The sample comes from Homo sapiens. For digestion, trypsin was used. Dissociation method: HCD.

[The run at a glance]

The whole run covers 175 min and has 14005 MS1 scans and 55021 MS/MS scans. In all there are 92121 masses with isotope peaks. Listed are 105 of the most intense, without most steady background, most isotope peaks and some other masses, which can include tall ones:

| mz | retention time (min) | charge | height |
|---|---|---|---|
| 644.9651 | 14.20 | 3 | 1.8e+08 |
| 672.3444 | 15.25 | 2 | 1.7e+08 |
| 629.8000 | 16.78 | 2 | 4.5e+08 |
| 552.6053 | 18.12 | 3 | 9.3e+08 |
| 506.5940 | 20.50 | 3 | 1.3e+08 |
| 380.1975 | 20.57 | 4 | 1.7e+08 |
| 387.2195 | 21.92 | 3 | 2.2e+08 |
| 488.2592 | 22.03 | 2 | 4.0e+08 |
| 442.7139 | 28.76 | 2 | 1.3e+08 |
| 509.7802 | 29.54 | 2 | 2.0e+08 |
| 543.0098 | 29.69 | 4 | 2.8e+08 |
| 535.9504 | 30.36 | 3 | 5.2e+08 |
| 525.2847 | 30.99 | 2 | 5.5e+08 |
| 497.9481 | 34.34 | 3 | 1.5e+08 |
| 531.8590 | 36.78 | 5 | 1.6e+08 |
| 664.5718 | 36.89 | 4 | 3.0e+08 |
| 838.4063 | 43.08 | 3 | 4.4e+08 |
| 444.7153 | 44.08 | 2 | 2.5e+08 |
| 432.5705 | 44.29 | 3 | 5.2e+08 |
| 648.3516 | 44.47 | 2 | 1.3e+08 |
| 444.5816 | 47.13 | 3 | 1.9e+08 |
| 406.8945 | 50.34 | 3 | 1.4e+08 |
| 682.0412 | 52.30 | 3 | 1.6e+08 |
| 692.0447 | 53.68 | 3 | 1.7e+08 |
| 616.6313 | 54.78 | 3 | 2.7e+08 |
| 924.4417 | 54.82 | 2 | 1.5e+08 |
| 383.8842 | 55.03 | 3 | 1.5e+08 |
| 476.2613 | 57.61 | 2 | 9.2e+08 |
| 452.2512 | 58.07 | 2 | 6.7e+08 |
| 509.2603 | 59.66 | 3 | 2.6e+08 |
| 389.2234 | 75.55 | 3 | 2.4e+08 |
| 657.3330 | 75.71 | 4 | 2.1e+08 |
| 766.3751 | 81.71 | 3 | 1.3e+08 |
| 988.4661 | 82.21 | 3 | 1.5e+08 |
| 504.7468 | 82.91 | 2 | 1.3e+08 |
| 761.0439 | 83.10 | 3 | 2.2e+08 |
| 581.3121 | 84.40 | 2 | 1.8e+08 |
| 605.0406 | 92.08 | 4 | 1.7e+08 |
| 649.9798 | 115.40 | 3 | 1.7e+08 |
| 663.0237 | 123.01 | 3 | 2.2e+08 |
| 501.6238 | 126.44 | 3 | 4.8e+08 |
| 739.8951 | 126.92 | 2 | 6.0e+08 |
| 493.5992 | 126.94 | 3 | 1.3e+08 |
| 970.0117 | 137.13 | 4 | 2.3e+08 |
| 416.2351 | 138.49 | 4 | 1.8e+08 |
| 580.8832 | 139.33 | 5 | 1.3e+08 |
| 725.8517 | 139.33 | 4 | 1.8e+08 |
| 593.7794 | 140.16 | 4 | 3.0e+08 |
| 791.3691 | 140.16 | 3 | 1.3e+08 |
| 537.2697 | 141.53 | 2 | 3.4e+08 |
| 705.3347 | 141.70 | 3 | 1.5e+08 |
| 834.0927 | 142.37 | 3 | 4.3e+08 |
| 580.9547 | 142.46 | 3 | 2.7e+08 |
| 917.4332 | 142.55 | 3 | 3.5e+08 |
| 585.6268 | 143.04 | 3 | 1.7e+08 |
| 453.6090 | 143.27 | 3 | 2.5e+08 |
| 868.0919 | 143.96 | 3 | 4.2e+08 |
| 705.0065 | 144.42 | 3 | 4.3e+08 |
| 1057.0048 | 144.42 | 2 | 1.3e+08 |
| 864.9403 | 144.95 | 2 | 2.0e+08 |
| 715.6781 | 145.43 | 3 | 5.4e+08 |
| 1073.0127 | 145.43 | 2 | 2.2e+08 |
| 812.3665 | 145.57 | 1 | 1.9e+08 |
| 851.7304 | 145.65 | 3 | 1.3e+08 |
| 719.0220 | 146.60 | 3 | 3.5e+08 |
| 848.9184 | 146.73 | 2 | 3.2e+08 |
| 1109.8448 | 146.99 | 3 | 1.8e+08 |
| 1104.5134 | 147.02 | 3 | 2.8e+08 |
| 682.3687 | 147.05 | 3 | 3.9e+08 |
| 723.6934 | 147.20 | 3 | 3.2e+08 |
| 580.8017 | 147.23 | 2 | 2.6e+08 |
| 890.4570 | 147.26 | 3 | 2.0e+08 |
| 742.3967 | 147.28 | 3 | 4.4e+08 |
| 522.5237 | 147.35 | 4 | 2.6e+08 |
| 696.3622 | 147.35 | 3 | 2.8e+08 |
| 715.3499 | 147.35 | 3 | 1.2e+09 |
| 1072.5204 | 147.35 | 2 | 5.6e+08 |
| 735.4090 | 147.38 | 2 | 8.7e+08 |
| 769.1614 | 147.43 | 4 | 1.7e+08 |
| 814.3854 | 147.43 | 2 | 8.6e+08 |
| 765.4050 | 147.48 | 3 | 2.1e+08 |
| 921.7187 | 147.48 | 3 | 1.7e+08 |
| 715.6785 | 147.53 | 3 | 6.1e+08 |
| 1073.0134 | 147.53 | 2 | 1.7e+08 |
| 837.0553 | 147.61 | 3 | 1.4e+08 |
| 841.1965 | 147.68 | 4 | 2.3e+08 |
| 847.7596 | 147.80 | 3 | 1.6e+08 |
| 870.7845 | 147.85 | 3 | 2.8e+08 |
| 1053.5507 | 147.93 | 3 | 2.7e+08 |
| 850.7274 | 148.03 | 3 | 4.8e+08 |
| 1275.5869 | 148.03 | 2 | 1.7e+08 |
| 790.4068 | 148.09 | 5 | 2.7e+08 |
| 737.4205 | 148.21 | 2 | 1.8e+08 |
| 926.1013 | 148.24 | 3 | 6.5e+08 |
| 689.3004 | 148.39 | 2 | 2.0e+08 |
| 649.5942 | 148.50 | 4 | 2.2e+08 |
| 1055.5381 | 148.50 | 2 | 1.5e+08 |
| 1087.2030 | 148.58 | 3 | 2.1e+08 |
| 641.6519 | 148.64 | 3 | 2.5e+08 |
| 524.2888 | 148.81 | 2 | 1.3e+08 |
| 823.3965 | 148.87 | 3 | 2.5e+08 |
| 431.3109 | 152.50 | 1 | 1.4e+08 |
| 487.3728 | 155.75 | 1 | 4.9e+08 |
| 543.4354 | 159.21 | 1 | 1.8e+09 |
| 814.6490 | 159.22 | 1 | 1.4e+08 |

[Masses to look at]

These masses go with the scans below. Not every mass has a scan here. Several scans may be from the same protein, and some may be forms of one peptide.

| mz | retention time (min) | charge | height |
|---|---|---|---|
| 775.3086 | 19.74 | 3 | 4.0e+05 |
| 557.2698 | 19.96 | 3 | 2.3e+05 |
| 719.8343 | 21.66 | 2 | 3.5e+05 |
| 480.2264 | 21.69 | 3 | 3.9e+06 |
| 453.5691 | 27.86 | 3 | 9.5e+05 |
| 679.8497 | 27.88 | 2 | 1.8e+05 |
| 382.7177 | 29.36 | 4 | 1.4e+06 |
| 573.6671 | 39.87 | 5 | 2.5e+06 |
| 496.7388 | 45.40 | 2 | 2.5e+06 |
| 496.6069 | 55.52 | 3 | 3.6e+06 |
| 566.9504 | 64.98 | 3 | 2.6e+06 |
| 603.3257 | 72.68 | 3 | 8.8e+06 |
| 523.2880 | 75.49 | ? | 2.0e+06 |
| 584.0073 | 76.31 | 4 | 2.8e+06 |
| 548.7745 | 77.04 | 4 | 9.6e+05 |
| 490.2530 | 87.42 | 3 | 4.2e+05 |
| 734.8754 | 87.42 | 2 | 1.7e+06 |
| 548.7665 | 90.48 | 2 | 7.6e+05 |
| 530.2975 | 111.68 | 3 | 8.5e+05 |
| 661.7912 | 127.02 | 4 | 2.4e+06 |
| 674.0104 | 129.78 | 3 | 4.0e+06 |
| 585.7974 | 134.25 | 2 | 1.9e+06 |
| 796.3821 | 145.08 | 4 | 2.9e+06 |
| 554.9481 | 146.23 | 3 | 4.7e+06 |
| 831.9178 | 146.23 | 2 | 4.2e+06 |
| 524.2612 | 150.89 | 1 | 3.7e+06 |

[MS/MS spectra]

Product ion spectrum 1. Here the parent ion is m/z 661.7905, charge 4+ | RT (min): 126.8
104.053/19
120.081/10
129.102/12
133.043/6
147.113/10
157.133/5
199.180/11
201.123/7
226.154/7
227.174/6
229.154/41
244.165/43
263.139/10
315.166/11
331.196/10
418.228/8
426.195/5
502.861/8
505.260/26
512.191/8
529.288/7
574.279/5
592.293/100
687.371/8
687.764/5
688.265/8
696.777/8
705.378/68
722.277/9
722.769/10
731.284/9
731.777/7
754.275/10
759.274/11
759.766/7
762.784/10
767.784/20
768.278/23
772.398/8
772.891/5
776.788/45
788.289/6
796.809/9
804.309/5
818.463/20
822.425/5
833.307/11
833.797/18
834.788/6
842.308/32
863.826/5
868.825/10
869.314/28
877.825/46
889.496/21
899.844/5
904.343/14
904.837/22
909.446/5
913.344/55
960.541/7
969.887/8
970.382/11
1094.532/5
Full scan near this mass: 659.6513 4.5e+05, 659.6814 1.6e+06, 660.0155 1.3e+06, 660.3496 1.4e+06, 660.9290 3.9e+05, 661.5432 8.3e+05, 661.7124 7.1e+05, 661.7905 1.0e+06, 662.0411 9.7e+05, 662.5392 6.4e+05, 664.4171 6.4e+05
Candidate: QTEC(cam)GHRFC(cam)ESC(cam)MAALLSSSSPK via the M+1 peak [almost certain]
Source protein: TNF receptor-associated factor 3 (TRAF3, Q13114)
Interpreted peaks:
mz,ion
104.053,M immonium
120.081,F immonium
129.102,y1-18
133.043,C(cam) immonium
147.113,y1
199.180,int(LL-28)
201.123,int(LS)
226.154,y2-18
227.174,int(LL)
244.165,y2
331.196,y3
418.228,y4
505.260,y5
574.279,y6-18
592.293,y6
687.371,y7-18
687.764,b11-18^2
688.265,b11-17^2
696.777,b11^2
705.378,y7
767.784,b12-18^2
768.278,b12-17^2
776.788,b12^2
818.463,y8
833.307,b13-18^2
833.797,b13-17^2
842.308,b13^2
868.825,b14-18^2
869.314,b14-17^2
877.825,b14^2
889.496,y9
904.343,b15-18^2
904.837,b15-17^2
913.344,b15^2
960.541,y10
969.887,b16^2
970.382,b16^2 iso1

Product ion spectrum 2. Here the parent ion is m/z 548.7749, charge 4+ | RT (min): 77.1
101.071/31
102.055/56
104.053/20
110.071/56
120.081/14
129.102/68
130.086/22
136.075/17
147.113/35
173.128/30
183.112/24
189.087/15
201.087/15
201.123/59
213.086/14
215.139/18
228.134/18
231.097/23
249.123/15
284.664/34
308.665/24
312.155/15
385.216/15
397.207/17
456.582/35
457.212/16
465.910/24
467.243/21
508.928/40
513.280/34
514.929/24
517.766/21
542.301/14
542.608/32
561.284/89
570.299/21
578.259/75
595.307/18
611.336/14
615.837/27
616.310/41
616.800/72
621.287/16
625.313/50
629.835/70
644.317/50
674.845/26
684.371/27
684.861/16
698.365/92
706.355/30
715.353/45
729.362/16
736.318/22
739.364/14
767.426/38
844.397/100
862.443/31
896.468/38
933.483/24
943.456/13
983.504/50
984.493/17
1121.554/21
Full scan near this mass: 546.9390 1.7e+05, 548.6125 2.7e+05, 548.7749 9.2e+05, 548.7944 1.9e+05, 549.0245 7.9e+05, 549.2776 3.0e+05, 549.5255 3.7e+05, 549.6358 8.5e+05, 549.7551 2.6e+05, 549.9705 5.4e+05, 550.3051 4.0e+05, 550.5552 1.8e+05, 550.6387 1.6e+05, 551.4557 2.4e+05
Candidate: DIRQMAEVQSTAGVKPSC(cam)SK [almost certain]
Source protein: Neurexin-1 (NRXN1, Q9ULB1)
Interpreted peaks:
mz,ion
101.071,Q immonium
102.055,E immonium
104.053,M immonium
129.102,y1-18
130.086,y1-17
147.113,y1
189.087,int(ST)
201.087,int(AE)
201.123,a2
228.134,int(VQ)
385.216,b3
467.243,y9^2
513.280,b4
517.766,y10^2
561.284,y11^2
578.259,y5
616.310,y12-18^2
616.800,y12-17^2
625.313,y12^2
644.317,b5
674.845,y13^2
706.355,y6
715.353,b6
739.364,y14^2
844.397,b7
862.443,y8
933.483,y9
943.456,b8
1121.554,y11
Likely also present: LSEGVTISYK (2+, m/z 548.80): y3 397.207, y5 611.336, y7 767.426, y8 896.468, y9 983.504

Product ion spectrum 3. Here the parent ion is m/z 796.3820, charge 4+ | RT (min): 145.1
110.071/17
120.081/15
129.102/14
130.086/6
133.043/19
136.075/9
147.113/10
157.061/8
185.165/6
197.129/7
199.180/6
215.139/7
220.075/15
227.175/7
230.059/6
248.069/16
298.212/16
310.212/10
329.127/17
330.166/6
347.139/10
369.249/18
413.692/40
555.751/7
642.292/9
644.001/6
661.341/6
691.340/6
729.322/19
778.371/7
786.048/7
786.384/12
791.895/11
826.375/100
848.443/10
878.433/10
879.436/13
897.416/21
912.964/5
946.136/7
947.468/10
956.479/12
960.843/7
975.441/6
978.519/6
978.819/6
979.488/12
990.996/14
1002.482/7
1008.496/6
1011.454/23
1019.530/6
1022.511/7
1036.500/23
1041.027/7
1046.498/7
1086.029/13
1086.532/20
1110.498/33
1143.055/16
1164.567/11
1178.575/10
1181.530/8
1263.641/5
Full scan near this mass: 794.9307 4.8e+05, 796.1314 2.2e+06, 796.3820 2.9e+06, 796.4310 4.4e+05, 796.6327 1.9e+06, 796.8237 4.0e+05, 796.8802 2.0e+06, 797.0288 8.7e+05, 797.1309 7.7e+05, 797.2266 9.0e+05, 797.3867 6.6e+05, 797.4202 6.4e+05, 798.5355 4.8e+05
Candidate: C(cam)SVQTLLRSELSAHLSEC(cam)VNAPSTC(cam)SFK via the M+1 peak [highly likely]
Source protein: TNF receptor-associated factor 3 (TRAF3, Q13114)
Interpreted peaks:
mz,ion
110.071,H immonium
120.081,F immonium
129.102,y1-18
130.086,y1-17
133.043,a1
147.113,y1
197.129,int(TL-18)
199.180,int(LL-28)
215.139,int(TL)
220.075,a2
227.175,int(LL)
230.059,b2-18
248.069,b2
329.127,b3-18
330.166,int(SEL)
347.139,b3
413.692,y7^2
642.292,y5
691.340,b18^3
729.322,y6
786.048,b21^3
786.384,b21^3 iso1
791.895,b14^2
826.375,y7
848.443,b15^2
897.416,y8
947.468,b17-18^2
956.479,b17^2
978.819,y26^3
1011.454,y9
1036.500,b18^2
1086.029,b19^2
1086.532,b19^2 iso1
1143.055,b20^2
1178.575,b21^2

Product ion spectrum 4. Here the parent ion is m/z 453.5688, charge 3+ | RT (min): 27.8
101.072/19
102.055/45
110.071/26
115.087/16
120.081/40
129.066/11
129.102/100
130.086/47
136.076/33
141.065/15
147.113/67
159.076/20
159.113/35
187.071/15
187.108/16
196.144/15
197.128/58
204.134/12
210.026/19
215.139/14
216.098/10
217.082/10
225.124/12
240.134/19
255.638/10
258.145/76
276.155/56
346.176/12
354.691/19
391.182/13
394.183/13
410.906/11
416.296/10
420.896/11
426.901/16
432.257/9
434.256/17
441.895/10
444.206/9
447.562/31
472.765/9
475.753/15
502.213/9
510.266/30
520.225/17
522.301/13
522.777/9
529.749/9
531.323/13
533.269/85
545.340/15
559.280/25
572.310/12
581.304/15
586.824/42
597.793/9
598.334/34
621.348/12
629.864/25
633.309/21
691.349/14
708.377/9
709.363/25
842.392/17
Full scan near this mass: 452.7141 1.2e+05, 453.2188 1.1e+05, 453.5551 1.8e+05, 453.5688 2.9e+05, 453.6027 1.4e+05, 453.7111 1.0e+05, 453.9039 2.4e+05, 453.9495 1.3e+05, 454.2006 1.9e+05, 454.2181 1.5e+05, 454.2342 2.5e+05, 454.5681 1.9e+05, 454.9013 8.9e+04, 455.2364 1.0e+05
Candidate: QLERAQLEN(deam)EK [almost certain]
Source protein: Radixin (RDX, P35241)
Interpreted peaks:
mz,ion
101.072,a1
102.055,E immonium
129.102,y1-18
130.086,y1-17
147.113,y1
225.124,b2-17
255.638,b4-17^2
258.145,y2-18
276.155,y2
354.691,b6-18^2
391.182,y3
447.562,parent-18^3
475.753,b8-18^2
502.213,y4-18
510.266,b4-17
520.225,y4
533.269,b9-18^2
559.280,y9^2
581.304,b5-17
597.793,b10-18^2
598.334,b5
633.309,y5
708.377,b6-18
709.363,b6-17

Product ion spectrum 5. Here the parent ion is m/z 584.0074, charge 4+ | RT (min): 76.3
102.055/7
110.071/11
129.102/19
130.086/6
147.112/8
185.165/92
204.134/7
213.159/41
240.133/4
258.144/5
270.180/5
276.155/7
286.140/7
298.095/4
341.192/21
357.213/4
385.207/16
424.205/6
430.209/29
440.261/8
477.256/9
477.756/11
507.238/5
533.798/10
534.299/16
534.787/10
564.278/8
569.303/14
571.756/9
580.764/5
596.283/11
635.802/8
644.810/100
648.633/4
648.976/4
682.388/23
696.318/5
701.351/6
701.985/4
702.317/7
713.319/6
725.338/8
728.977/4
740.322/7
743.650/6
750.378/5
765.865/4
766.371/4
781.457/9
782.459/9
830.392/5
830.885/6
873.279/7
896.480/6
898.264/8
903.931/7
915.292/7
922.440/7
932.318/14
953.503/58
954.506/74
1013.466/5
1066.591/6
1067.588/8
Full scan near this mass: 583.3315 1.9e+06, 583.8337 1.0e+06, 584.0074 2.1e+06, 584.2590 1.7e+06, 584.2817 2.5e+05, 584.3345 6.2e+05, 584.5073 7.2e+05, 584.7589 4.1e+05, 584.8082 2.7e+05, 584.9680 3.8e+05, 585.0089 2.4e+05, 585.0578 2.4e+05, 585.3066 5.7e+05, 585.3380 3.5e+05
Candidate: NDC(cam)HFEELPC(cam)VRPDC(cam)KEK [almost certain]
Source protein: TNF receptor-associated factor 3 (TRAF3, Q13114)
Interpreted peaks:
mz,ion
102.055,E immonium
110.071,H immonium
129.102,y1-18
130.086,y1-17
147.112,y1
258.144,y2-18
276.155,y2
430.209,y10^3
564.278,y4
596.283,y9^2
635.802,y10-18^2
644.810,y10^2
648.633,y15^3
701.351,y11^2
701.985,y16^3
702.317,y16^3 iso1
725.338,int(PC(cam)VRPD)
740.322,y17^3
765.865,y12^2
766.371,y12^2 iso1
830.392,y13^2
903.931,y14^2
915.292,b7-17
932.318,b7
Likely also present: VLGDVIEVHGK (2+, m/z 583.33): y2 204.134, b2 213.159, b3 270.180, y3 341.192, b4 385.207, y4 440.261, y5 569.303, y6 682.388, y7 781.457, y8 896.480, y9 953.503, y10 1066.591

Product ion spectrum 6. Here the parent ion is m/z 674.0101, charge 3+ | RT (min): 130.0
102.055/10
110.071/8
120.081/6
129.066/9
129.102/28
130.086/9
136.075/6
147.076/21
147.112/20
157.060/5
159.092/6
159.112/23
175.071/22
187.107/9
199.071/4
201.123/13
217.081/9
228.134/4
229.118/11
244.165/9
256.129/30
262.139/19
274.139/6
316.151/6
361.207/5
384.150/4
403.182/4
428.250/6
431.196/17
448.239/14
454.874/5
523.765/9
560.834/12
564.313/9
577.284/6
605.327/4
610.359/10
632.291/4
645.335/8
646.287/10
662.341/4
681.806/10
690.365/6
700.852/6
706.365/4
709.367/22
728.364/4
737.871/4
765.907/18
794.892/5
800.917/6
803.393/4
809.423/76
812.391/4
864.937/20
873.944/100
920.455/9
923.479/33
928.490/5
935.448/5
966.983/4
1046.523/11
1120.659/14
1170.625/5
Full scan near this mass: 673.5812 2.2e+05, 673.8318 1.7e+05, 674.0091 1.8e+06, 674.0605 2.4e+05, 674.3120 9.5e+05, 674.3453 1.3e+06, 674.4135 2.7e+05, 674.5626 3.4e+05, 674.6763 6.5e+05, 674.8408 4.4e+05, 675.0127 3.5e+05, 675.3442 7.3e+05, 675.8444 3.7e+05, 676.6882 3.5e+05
Candidate: SSVESLQNRVTELESVDK [almost certain]
Source protein: TNF receptor-associated factor 3 (TRAF3, Q13114)
Interpreted peaks:
mz,ion
102.055,E immonium
129.102,y1-18
130.086,y1-17
147.076,a2
147.112,y1
157.060,b2-18
159.112,int(SV-28)
175.071,b2
187.107,int(SV)
199.071,int(ES-18)
201.123,int(SL)
217.081,int(ES)
229.118,int(VE)
256.129,b3-18
262.139,y2
274.139,b3
316.151,int(SVE)
361.207,y3
403.182,b4
448.239,y4
577.284,y5
645.335,y11^2
690.365,y6
700.852,y12-17^2
709.367,y12^2
765.907,y13^2
800.917,y14-17^2
809.423,y14^2
864.937,y15-18^2
873.944,y15^2
920.455,y8
923.479,y16^2

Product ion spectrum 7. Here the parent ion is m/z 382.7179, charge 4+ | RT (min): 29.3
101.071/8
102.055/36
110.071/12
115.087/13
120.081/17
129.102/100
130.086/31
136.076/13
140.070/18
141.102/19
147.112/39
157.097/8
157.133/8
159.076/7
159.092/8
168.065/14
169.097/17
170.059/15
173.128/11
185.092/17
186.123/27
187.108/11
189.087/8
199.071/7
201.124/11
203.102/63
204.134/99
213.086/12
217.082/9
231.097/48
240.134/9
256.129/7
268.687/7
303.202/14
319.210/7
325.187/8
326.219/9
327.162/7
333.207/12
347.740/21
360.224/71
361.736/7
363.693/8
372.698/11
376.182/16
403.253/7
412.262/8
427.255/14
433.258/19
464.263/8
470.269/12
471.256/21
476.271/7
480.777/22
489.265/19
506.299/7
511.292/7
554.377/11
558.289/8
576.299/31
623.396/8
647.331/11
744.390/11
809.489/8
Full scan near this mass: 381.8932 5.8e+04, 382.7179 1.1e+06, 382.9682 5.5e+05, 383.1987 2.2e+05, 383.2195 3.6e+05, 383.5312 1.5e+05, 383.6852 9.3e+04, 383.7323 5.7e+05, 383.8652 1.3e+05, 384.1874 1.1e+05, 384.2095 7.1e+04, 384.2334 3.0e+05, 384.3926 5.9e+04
Candidate: TEVGRKLPASEGVGK [almost certain]
Source protein: WD repeat-containing protein 7 (WDR7, Q9Y4E6)
Interpreted peaks:
mz,ion
102.055,E immonium
129.102,y1-18
130.086,y1-17
141.102,int(PA-28)
147.112,y1
157.097,int(VG)
159.076,int(AS)
169.097,int(PA)
186.123,y2-18
187.108,y2-17
189.087,int(SE-28)
199.071,int(SE-18)
203.102,a2
204.134,y2
213.086,b2-18
217.082,int(SE)
231.097,b2
256.129,int(PAS)
303.202,y3
360.224,y4
363.693,y8-18^2
372.698,y8^2
433.258,y13^3
471.256,y5-18
476.271,y14^3
489.265,y5
511.292,b10-18^2
558.289,y6-18
576.299,y6
647.331,y7
744.390,y8

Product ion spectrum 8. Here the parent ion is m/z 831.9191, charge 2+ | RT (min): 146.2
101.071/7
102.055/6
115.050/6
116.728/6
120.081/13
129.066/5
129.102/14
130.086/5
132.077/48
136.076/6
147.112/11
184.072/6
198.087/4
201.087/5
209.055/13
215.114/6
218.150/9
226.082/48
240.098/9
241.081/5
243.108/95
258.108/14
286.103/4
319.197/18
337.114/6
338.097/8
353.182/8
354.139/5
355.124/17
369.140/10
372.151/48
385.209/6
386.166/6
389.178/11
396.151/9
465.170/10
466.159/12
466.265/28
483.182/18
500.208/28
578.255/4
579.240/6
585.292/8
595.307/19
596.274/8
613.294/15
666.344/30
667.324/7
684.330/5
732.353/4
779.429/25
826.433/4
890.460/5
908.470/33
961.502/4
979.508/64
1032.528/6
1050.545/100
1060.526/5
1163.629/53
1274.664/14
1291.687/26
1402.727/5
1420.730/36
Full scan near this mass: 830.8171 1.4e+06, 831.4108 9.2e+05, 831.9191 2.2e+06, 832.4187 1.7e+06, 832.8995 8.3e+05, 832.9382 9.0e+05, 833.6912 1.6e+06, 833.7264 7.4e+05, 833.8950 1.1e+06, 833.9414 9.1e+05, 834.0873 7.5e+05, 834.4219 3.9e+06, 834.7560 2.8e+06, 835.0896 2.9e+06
Candidate: NQEQLAAELAEFTAK [almost certain]
Source protein: Radixin (RDX, P35241)
Interpreted peaks:
mz,ion
101.071,Q immonium
102.055,E immonium
120.081,F immonium
129.102,y1-18
130.086,y1-17
147.112,y1
201.087,int(AE)
215.114,a2
218.150,y2
226.082,b2-17
240.098,int(QE-18)
243.108,b2
258.108,int(QE)
319.197,y3
354.139,b3-18
355.124,b3-17
372.151,b3
385.209,int(LAAE)
386.166,int(QEQ)
466.265,y4
483.182,b4-17
500.208,b4
595.307,y5
613.294,b5
666.344,y6
684.330,b6
779.429,y7
890.460,y8-18
908.470,y8
961.502,y9-18
979.508,y9
1032.528,y10-18
1050.545,y10
1163.629,y11
1274.664,y12-17
1291.687,y12
1402.727,y13-18
1420.730,y13

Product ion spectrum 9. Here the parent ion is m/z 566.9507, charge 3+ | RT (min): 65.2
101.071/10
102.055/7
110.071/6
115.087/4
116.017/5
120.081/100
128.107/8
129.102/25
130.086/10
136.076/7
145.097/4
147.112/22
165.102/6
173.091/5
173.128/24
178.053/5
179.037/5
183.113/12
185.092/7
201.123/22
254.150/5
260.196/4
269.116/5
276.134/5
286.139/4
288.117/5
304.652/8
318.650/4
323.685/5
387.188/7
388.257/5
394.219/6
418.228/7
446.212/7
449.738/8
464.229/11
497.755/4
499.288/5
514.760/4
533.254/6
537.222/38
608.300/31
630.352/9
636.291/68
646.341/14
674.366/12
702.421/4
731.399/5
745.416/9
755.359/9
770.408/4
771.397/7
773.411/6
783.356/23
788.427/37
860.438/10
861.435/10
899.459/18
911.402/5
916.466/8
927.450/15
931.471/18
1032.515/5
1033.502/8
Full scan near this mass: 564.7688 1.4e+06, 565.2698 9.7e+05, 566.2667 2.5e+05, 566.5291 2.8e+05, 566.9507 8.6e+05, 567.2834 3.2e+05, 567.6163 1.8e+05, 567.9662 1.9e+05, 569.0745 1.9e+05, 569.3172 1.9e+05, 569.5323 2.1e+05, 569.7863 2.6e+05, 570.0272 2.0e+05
Candidate: RYGC(cam)VFQGTNQQIK [almost certain]
Source protein: TNF receptor-associated factor 3 (TRAF3, Q13114)
Interpreted peaks:
mz,ion
101.071,Q immonium
120.081,F immonium
129.102,y1-18
130.086,y1-17
136.076,Y immonium
147.112,y1
260.196,y2
269.116,b4^2
276.134,int(FQ)
318.650,b5^2
388.257,y3
449.738,y8-18^2
499.288,y4-17
537.222,b4
608.300,a5
630.352,y5
636.291,b5
731.399,y6
755.359,a6
770.408,y7-18
771.397,y7-17
783.356,b6
788.427,y7
899.459,y8-17
911.402,b7

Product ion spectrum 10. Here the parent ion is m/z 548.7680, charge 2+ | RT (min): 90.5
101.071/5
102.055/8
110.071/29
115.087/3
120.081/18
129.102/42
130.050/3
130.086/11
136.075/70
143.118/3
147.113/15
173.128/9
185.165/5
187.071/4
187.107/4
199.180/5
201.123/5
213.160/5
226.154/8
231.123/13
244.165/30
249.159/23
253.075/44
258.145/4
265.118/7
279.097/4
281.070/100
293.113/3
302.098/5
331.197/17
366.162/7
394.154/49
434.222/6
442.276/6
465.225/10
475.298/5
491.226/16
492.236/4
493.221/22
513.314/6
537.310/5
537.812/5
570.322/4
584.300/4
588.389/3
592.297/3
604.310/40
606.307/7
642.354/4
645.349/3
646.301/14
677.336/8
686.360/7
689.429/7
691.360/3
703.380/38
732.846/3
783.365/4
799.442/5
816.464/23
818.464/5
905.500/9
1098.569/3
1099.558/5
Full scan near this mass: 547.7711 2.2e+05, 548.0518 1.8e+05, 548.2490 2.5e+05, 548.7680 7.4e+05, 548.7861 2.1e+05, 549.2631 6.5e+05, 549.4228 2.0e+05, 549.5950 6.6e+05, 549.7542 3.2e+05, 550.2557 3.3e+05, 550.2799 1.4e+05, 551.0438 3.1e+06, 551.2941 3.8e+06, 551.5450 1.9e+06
Candidate: C(pyrocam)HLVLC(cam)SPK [more likely than not]
Source protein: TNF receptor-associated factor 3 (TRAF3, Q13114), if the peptide is right
Interpreted peaks:
mz,ion
110.071,H immonium
129.102,y1-18
130.086,y1-17
147.113,y1
185.165,int(LV-28)
213.160,int(LV)
226.154,y2-18
244.165,y2
253.075,a2
281.070,b2
331.197,y3
366.162,a3
394.154,b3
465.225,a4
491.226,y4
493.221,b4
604.310,y5
606.307,b5
703.380,y6
799.442,y7-17
816.464,y7

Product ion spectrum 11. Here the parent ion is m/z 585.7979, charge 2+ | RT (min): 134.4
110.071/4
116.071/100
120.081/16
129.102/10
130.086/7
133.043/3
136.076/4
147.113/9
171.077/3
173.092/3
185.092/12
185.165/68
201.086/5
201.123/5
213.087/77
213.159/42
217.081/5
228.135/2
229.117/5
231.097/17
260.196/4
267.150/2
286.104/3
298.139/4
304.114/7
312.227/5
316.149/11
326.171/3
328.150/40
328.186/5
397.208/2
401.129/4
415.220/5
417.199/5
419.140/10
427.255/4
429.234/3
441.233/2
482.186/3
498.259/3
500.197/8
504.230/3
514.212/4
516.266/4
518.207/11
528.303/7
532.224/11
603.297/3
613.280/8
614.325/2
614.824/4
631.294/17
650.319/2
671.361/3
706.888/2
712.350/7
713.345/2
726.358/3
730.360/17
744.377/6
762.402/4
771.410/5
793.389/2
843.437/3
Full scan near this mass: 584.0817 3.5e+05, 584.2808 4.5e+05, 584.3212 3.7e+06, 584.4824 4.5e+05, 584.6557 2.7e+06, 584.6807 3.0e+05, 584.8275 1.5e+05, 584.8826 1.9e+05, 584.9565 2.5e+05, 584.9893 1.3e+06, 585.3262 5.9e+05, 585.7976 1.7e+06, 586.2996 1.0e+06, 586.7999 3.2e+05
Candidate: VIVDTSDLPDP [almost certain]
Source protein: TNF receptor-associated factor 3 (TRAF3, Q13114)
Interpreted peaks:
mz,ion
116.071,y1
185.165,a2
201.123,int(DL-28)
213.087,y2-18
213.159,b2
217.081,int(DT)
229.117,int(DL)
231.097,y2
286.104,int(DTS-18)
298.139,int(VDT-18)
304.114,int(DTS)
312.227,b3
316.149,int(VDT)
326.171,int(DLP)
328.150,y3
328.186,int(IVD)
417.199,int(TSDL)
419.140,int(DTSD)
427.255,b4
429.234,int(IVDT)
441.233,y4
528.303,b5
712.350,b7-18
730.360,b7
843.437,b8

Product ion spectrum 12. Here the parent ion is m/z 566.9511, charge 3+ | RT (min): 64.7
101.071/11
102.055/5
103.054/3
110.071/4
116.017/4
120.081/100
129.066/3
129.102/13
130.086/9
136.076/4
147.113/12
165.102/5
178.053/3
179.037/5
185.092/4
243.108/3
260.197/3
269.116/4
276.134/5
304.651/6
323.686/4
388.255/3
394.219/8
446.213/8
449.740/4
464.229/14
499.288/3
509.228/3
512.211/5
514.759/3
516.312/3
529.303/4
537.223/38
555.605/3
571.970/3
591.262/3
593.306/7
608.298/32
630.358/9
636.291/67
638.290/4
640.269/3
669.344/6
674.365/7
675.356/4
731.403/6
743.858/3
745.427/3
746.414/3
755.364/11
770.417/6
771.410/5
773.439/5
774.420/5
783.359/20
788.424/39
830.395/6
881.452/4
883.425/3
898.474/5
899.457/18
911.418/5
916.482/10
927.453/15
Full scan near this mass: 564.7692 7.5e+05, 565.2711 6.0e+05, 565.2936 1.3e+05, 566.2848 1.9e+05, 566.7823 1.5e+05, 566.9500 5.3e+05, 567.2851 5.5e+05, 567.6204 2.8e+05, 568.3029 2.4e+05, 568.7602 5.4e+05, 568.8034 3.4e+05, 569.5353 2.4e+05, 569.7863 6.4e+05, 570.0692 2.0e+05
Same precursor as scan 9. Recurring here: scan 9's b6, b7, y1, y2, y3, y5, y6 and y7.
Candidate: RYGC(cam)VFQGTNQQIK [almost certain]
Source protein: TNF receptor-associated factor 3 (TRAF3, Q13114)
Interpreted peaks:
mz,ion
101.071,Q immonium
120.081,F immonium
129.102,y1-18
130.086,y1-17
136.076,Y immonium
147.113,y1
243.108,int(NQ)
260.197,y2
269.116,b4^2
276.134,int(FQ)
388.255,y3
449.740,y8-18^2
499.288,y4-17
509.228,a4
516.312,y4
537.223,b4
608.298,a5
630.358,y5
636.291,b5
731.403,y6
755.364,a6
770.417,y7-18
783.359,b6
788.424,y7
883.425,a7
898.474,y8-18
899.457,y8-17
911.418,b7
916.482,y8

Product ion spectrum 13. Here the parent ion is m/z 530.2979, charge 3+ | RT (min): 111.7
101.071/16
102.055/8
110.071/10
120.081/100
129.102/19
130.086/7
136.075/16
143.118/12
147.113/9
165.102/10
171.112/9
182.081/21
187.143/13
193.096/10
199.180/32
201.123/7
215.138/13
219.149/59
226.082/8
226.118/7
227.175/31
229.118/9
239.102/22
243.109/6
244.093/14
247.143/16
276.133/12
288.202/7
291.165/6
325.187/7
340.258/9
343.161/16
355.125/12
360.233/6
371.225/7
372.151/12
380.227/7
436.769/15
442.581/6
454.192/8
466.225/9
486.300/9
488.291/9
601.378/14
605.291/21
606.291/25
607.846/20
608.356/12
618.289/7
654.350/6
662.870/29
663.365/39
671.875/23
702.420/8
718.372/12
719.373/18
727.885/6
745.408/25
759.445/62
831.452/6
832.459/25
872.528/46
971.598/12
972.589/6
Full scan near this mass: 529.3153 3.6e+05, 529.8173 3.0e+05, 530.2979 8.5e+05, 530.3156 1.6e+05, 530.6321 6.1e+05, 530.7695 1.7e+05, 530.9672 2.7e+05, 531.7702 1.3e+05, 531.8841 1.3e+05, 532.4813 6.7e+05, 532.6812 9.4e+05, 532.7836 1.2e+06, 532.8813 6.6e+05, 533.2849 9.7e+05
Candidate: VFQNEVLGTLQRGK [almost certain]
Source protein: Translation initiation factor eIF2B subunit epsilon (EIF2B5, Q13144)
Interpreted peaks:
mz,ion
101.071,Q immonium
102.055,E immonium
120.081,F immonium
129.102,y1-18
130.086,y1-17
143.118,int(LG-28)
147.113,y1
171.112,int(LG)
187.143,int(TL-28)
201.123,int(EV-28)
215.138,int(TL)
219.149,a2
226.082,int(NE-18)
229.118,int(EV)
243.109,int(QN)
244.093,int(NE)
247.143,b2
276.133,int(FQ)
343.161,int(NEV)
360.233,y3
371.225,y7-18^2
372.151,int(QNE)
380.227,y7^2
436.769,y8^2
486.300,y9^2
488.291,y4
601.378,y5
607.846,y11^2
618.289,b5
662.870,y12-18^2
663.365,y12-17^2
671.875,y12^2
702.420,y6
745.408,y13^2
759.445,y7
872.528,y8
971.598,y9

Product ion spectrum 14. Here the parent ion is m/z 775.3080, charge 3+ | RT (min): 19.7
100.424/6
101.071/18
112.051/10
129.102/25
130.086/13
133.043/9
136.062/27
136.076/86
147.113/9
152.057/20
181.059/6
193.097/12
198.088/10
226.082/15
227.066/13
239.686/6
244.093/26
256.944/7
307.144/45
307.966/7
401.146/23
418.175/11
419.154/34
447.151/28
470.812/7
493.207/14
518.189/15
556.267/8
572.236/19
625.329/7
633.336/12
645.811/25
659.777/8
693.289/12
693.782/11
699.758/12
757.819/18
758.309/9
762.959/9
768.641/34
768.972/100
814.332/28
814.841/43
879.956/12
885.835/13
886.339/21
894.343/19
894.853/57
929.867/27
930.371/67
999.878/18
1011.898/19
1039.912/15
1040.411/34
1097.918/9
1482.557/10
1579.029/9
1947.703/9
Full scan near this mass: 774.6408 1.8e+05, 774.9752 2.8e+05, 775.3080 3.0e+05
Candidate: QDGYAC(cam)NQNQGRC(cam)YNGEC(cam)K via the M+2 peak [less likely]; QDGYAC(cam)NQN(deam)QGRC(cam)YNGEC(cam)K via the M+1 peak [less likely]; QDGYAC(cam)NQNQGRC(cam)YN(deam)GEC(cam)K via the M+1 peak [less likely]; QDGYAC(cam)N(deam)QNQGRC(cam)YNGEC(cam)K via the M+1 peak [less likely]
Deamidation and a 13C precursor both add about 1 Da.
Source protein: Disintegrin and metalloproteinase domain-containing protein 23 (ADAM23, O75077)
Interpreted peaks for the first candidate:
mz,ion
101.071,a1
129.102,y1-18
130.086,y1-17
133.043,C(cam) immonium
136.076,Y immonium
147.113,y1
226.082,b2-18
227.066,b2-17
244.093,b2
307.144,y2
418.175,y3-18
419.154,y3-17
447.151,b4-17
493.207,y4
518.189,b5-17
572.236,y9^2
693.289,y11^2
768.641,parent-18^3
768.972,parent-17^3
814.332,y13^2
814.841,y13^2 iso1
885.835,y14-17^2
886.339,y14-17^2 iso1
894.343,y14^2
929.867,y15^2
930.371,y15^2 iso1
999.878,b17-17^2
1039.912,y17^2
1040.411,y17^2 iso1

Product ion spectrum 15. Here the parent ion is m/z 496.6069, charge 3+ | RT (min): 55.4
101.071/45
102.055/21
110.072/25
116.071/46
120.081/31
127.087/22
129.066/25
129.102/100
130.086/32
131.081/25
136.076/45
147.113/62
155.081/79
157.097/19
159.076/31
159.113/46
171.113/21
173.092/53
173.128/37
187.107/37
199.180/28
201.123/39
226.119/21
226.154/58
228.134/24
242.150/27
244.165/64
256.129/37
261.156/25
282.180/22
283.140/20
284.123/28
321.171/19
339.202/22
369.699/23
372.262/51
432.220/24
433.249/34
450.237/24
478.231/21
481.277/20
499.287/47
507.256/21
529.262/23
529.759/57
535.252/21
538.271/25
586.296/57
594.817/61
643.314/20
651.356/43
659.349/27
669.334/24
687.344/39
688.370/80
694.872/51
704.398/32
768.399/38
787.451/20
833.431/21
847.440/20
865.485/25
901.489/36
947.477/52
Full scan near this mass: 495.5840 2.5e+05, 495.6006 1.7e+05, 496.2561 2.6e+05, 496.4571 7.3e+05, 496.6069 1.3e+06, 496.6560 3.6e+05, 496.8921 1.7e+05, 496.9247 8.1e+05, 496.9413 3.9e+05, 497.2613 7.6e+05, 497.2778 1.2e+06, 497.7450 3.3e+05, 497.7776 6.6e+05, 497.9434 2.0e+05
Candidate: VSLLQNESVEKNK [almost certain]
Source protein: TNF receptor-associated factor 3 (TRAF3, Q13114)
Interpreted peaks:
mz,ion
101.071,Q immonium
102.055,E immonium
129.102,y1-18
130.086,y1-17
131.081,y2^2
147.113,y1
159.113,a2
187.107,b2
261.156,y2
282.180,b3-18
529.262,y9-18^2
529.759,y9-17^2
538.271,y9^2
586.296,y10-17^2
594.817,y10^2
651.356,y11^2
694.872,y12^2
704.398,y6
833.431,y7
947.477,y8

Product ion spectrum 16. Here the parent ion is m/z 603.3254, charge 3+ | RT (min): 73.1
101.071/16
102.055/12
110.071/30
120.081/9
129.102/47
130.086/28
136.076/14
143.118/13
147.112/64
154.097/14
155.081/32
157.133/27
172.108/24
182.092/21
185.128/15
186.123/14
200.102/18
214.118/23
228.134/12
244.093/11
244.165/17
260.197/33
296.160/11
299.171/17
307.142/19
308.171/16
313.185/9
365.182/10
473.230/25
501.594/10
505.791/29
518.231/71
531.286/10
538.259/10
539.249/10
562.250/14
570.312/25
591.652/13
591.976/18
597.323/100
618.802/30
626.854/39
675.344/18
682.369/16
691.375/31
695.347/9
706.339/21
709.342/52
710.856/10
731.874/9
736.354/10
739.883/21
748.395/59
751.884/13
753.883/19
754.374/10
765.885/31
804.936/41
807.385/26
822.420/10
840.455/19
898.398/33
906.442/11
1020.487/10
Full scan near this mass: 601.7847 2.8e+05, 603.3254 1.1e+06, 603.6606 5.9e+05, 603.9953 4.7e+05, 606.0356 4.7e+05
Candidate: QALNEIETRHNEIIK [almost certain]
Source protein: Syntaxin-1B (STX1B, P61266)
Interpreted peaks:
mz,ion
101.071,a1
102.055,E immonium
110.071,H immonium
129.102,y1-18
130.086,y1-17
147.112,y1
157.133,int(AL-28)
172.108,a2
182.092,b2-18
185.128,int(AL)
200.102,b2
228.134,int(LN)
244.093,int(NE)
260.197,y2
296.160,b3-17
299.171,int(ALN)
313.185,b3
505.791,y8^2
538.259,b5-18
539.249,b5-17
570.312,y9^2
597.323,parent-18^3
626.854,y10^2
682.369,y11-18^2
691.375,y11^2
709.342,b12-18^2
739.883,y12-17^2
748.395,y12^2
765.885,b13-18^2
804.936,y13^2
822.420,b14-18^2
840.455,y14^2

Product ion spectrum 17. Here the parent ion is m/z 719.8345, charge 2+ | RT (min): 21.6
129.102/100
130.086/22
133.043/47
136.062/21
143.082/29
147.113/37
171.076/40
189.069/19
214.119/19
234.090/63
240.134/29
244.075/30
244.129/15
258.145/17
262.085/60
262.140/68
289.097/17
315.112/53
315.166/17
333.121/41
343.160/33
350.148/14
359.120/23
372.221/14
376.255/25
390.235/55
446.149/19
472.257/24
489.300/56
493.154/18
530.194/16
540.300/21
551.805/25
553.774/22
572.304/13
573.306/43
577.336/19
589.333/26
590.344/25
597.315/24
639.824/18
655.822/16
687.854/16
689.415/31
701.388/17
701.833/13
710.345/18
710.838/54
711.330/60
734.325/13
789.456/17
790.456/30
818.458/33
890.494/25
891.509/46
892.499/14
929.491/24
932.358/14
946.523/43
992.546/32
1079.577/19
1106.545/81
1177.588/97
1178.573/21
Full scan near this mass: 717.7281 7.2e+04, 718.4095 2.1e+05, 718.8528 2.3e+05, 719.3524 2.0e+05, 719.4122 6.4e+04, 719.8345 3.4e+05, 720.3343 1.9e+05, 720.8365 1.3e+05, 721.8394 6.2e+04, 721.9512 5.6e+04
Candidate: C(cam)TAC(cam)QESIVKDK [almost certain]
Source protein: TNF receptor-associated factor 3 (TRAF3, Q13114)
Interpreted peaks:
mz,ion
129.102,y1-18
130.086,y1-17
133.043,a1
147.113,y1
234.090,a2
244.075,b2-18
244.129,y2-18
262.085,b2
262.140,y2
289.097,int(C(cam)Q)
315.112,b3-18
333.121,b3
372.221,y3-18
390.235,y3
489.300,y4
493.154,b4
553.774,y9^2
639.824,y11^2
689.415,y6
710.838,parent-18^2
711.330,parent-17^2
818.458,y7
929.491,y8-17
932.358,b8-18
946.523,y8
1106.545,y9
1177.588,y10

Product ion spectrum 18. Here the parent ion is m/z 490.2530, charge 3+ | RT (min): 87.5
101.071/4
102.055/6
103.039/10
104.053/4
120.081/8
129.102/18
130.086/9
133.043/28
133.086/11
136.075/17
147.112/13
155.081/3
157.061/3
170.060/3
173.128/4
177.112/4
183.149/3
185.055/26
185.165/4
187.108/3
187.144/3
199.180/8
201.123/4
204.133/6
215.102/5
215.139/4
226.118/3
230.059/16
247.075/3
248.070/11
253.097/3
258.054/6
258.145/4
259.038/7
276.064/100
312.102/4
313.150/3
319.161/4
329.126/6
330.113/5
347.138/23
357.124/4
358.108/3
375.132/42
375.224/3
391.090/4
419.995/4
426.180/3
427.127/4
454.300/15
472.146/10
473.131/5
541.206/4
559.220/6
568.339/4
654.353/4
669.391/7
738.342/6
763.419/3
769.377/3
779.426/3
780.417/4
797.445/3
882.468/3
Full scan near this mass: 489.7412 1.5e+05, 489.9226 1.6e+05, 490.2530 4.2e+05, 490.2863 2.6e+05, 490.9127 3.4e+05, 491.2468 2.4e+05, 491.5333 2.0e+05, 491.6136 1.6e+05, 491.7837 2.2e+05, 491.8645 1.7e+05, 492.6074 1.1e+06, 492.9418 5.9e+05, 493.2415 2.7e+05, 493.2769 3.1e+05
Candidate: MDSPGALQTNPPLK [highly likely]
Source protein: TNF receptor-associated factor 3 (TRAF3, Q13114)
Interpreted peaks:
mz,ion
101.071,Q immonium
104.053,M immonium
129.102,y1-18
130.086,y1-17
147.112,y1
247.075,b2
454.300,y4
541.206,b6-18
559.220,b6
568.339,y5
669.391,y6
779.426,y7-18
780.417,y7-17
797.445,y7

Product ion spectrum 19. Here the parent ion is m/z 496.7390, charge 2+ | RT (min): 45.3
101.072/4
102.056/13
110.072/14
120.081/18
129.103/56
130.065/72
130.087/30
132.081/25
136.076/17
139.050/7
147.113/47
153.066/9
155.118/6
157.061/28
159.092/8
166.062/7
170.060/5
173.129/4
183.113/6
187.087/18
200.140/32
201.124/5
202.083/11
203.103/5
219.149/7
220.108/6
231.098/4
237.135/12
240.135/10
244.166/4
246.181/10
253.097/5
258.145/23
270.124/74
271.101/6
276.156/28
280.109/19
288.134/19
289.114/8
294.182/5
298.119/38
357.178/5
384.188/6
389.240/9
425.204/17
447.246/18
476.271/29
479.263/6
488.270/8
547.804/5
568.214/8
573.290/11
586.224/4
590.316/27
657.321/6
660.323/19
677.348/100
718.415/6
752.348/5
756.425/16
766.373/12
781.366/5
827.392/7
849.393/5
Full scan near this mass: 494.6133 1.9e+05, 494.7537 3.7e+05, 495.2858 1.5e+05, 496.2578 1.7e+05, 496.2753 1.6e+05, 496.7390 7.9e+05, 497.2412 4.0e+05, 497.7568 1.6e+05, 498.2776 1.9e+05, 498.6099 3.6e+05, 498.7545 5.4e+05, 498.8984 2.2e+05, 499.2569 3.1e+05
Candidate: EWSNSLEK [almost certain]
Source protein: TNF receptor-associated factor 3 (TRAF3, Q13114)
Interpreted peaks:
mz,ion
102.056,a1
129.103,y1-18
130.087,y1-17
147.113,y1
159.092,W immonium
258.145,y2-18
271.101,int(SNS-18)
276.156,y2
288.134,a2
289.114,int(SNS)
298.119,b2-18
389.240,y3
476.271,y4
573.290,y5-17
586.224,b5-18
590.316,y5
660.323,y6-17
677.348,y6

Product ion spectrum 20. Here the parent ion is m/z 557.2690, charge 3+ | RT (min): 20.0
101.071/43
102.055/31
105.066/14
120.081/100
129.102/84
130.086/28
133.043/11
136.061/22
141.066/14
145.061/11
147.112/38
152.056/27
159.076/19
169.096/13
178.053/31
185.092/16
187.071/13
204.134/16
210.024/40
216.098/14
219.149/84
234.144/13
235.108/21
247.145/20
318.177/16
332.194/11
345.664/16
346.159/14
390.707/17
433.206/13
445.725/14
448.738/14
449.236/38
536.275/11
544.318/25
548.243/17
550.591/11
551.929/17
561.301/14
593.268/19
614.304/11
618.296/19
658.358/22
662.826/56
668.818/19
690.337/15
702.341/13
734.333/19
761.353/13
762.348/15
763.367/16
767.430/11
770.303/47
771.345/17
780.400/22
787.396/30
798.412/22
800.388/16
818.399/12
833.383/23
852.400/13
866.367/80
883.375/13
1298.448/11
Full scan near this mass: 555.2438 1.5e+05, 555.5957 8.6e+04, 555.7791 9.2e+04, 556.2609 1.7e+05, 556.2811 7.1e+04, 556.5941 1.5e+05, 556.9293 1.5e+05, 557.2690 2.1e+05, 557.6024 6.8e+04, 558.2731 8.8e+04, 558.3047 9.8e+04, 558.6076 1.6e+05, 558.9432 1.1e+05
Candidate: KGC(cam)PPDDIENPRGSK [almost certain]
Source protein: Integrin beta-1 (ITGB1, P05556)
Interpreted peaks:
mz,ion
102.055,E immonium
129.102,y1-18
130.086,y1-17
133.043,C(cam) immonium
147.112,y1
169.096,b2-17
234.144,y2
346.159,b3
433.206,b8-18^2
544.318,y5
614.304,y11^2
658.358,y6
662.826,y12^2
734.333,y13-17^2
762.348,b14^2
770.303,b7
771.345,y14^2
787.396,y7
866.367,b8-17

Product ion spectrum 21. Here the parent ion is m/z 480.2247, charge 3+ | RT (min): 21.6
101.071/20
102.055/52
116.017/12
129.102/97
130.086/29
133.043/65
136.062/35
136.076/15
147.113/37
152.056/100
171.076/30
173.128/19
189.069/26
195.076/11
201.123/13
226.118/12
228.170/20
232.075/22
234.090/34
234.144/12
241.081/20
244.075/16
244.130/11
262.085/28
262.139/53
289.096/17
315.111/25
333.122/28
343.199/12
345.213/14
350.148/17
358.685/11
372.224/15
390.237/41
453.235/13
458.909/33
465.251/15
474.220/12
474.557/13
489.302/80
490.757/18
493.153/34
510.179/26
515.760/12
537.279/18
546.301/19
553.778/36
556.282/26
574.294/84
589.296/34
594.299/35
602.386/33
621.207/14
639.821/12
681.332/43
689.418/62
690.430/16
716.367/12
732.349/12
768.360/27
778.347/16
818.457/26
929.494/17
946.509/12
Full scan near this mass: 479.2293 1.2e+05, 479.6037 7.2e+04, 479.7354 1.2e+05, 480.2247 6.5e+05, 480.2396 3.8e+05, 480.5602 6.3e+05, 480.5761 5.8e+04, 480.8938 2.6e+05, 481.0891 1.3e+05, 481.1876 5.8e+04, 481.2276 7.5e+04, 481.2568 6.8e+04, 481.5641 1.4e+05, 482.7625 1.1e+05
Same neutral mass as scan 17, at another charge and at about the same time. The peaks in common include scan 17's y1, y2, y3, y4, y6, y7, y9^2 and y11^2.
Candidate: C(cam)TAC(cam)QESIVKDK [almost certain]
Source protein: TNF receptor-associated factor 3 (TRAF3, Q13114)
Interpreted peaks:
mz,ion
101.071,Q immonium
102.055,E immonium
129.102,y1-18
130.086,y1-17
133.043,a1
147.113,y1
173.128,int(SI-28)
201.123,int(SI)
228.170,int(VK)
232.075,int(AC(cam))
234.090,a2
244.075,b2-18
244.130,y2-18
262.085,b2
262.139,y2
289.096,int(C(cam)Q)
315.111,b3-18
333.122,b3
343.199,int(VKD)
345.213,y6^2
372.224,y3-18
390.237,y3
465.251,y8-17^2
474.220,parent-18^3
474.557,parent-18^3 iso1
489.302,y4
493.153,b4
553.778,y9^2
589.296,y10^2
602.386,y5
621.207,b5
639.821,y11^2
689.418,y6
818.457,y7
929.494,y8-17

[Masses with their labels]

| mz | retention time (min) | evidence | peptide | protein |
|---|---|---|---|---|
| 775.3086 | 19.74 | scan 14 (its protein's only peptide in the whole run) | QDGYAC(cam)NQNQGRC(cam)YNGEC(cam)K via the M+2 peak (uncertain) | ADAM23 (rests on one peptide) |
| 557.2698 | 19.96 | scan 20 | KGC(cam)PPDDIENPRGSK | ITGB1 |
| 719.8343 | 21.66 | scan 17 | C(cam)TAC(cam)QESIVKDK | TRAF3 |
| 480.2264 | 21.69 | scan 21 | C(cam)TAC(cam)QESIVKDK | TRAF3 |
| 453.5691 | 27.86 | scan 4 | QLERAQLEN(deam)EK | RDX |
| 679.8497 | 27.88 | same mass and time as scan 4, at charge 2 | QLERAQLEN(deam)EK | RDX |
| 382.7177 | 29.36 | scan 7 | TEVGRKLPASEGVGK | WDR7 |
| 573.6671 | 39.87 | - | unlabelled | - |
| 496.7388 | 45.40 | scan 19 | EWSNSLEK | TRAF3 |
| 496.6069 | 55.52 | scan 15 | VSLLQNESVEKNK | TRAF3 |
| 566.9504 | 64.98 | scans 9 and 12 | RYGC(cam)VFQGTNQQIK | TRAF3 |
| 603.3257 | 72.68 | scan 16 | QALNEIETRHNEIIK | STX1B |
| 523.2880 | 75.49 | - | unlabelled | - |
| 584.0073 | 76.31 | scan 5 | NDC(cam)HFEELPC(cam)VRPDC(cam)KEK | TRAF3 |
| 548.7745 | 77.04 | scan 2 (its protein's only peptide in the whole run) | DIRQMAEVQSTAGVKPSC(cam)SK | NRXN1 (rests on one peptide) |
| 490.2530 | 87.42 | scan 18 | MDSPGALQTNPPLK | TRAF3 |
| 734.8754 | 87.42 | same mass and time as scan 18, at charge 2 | MDSPGALQTNPPLK | TRAF3 |
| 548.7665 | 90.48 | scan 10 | C(pyrocam)HLVLC(cam)SPK (uncertain) | TRAF3, if the peptide is right |
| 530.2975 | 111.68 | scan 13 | VFQNEVLGTLQRGK | EIF2B5 |
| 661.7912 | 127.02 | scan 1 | QTEC(cam)GHRFC(cam)ESC(cam)MAALLSSSSPK via the M+1 peak | TRAF3 |
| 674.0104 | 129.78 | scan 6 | SSVESLQNRVTELESVDK | TRAF3 |
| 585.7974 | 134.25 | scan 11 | VIVDTSDLPDP | TRAF3 |
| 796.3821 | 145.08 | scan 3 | C(cam)SVQTLLRSELSAHLSEC(cam)VNAPSTC(cam)SFK via the M+1 peak | TRAF3 |
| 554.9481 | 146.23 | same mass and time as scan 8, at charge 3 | NQEQLAAELAEFTAK | RDX |
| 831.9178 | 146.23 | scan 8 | NQEQLAAELAEFTAK | RDX |
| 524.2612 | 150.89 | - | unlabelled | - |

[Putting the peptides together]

- Scans 1, 3, 5, 6, 9, 11, 12, 15, 17, 18, 19 and 21: 10 peptides of TNF receptor-associated factor 3 (TRAF3, Q13114). These scans cover residues 7-20, 65-99, 139-156, 208-249, 265-272, 274-286, 352-369 and 558-568 of its 568 residues. Scan 10 may belong here too.
- Scans 4 and 8: 2 peptides of Radixin (RDX, P35241). These scans cover residues 317-327 and 413-427 of its 583 residues.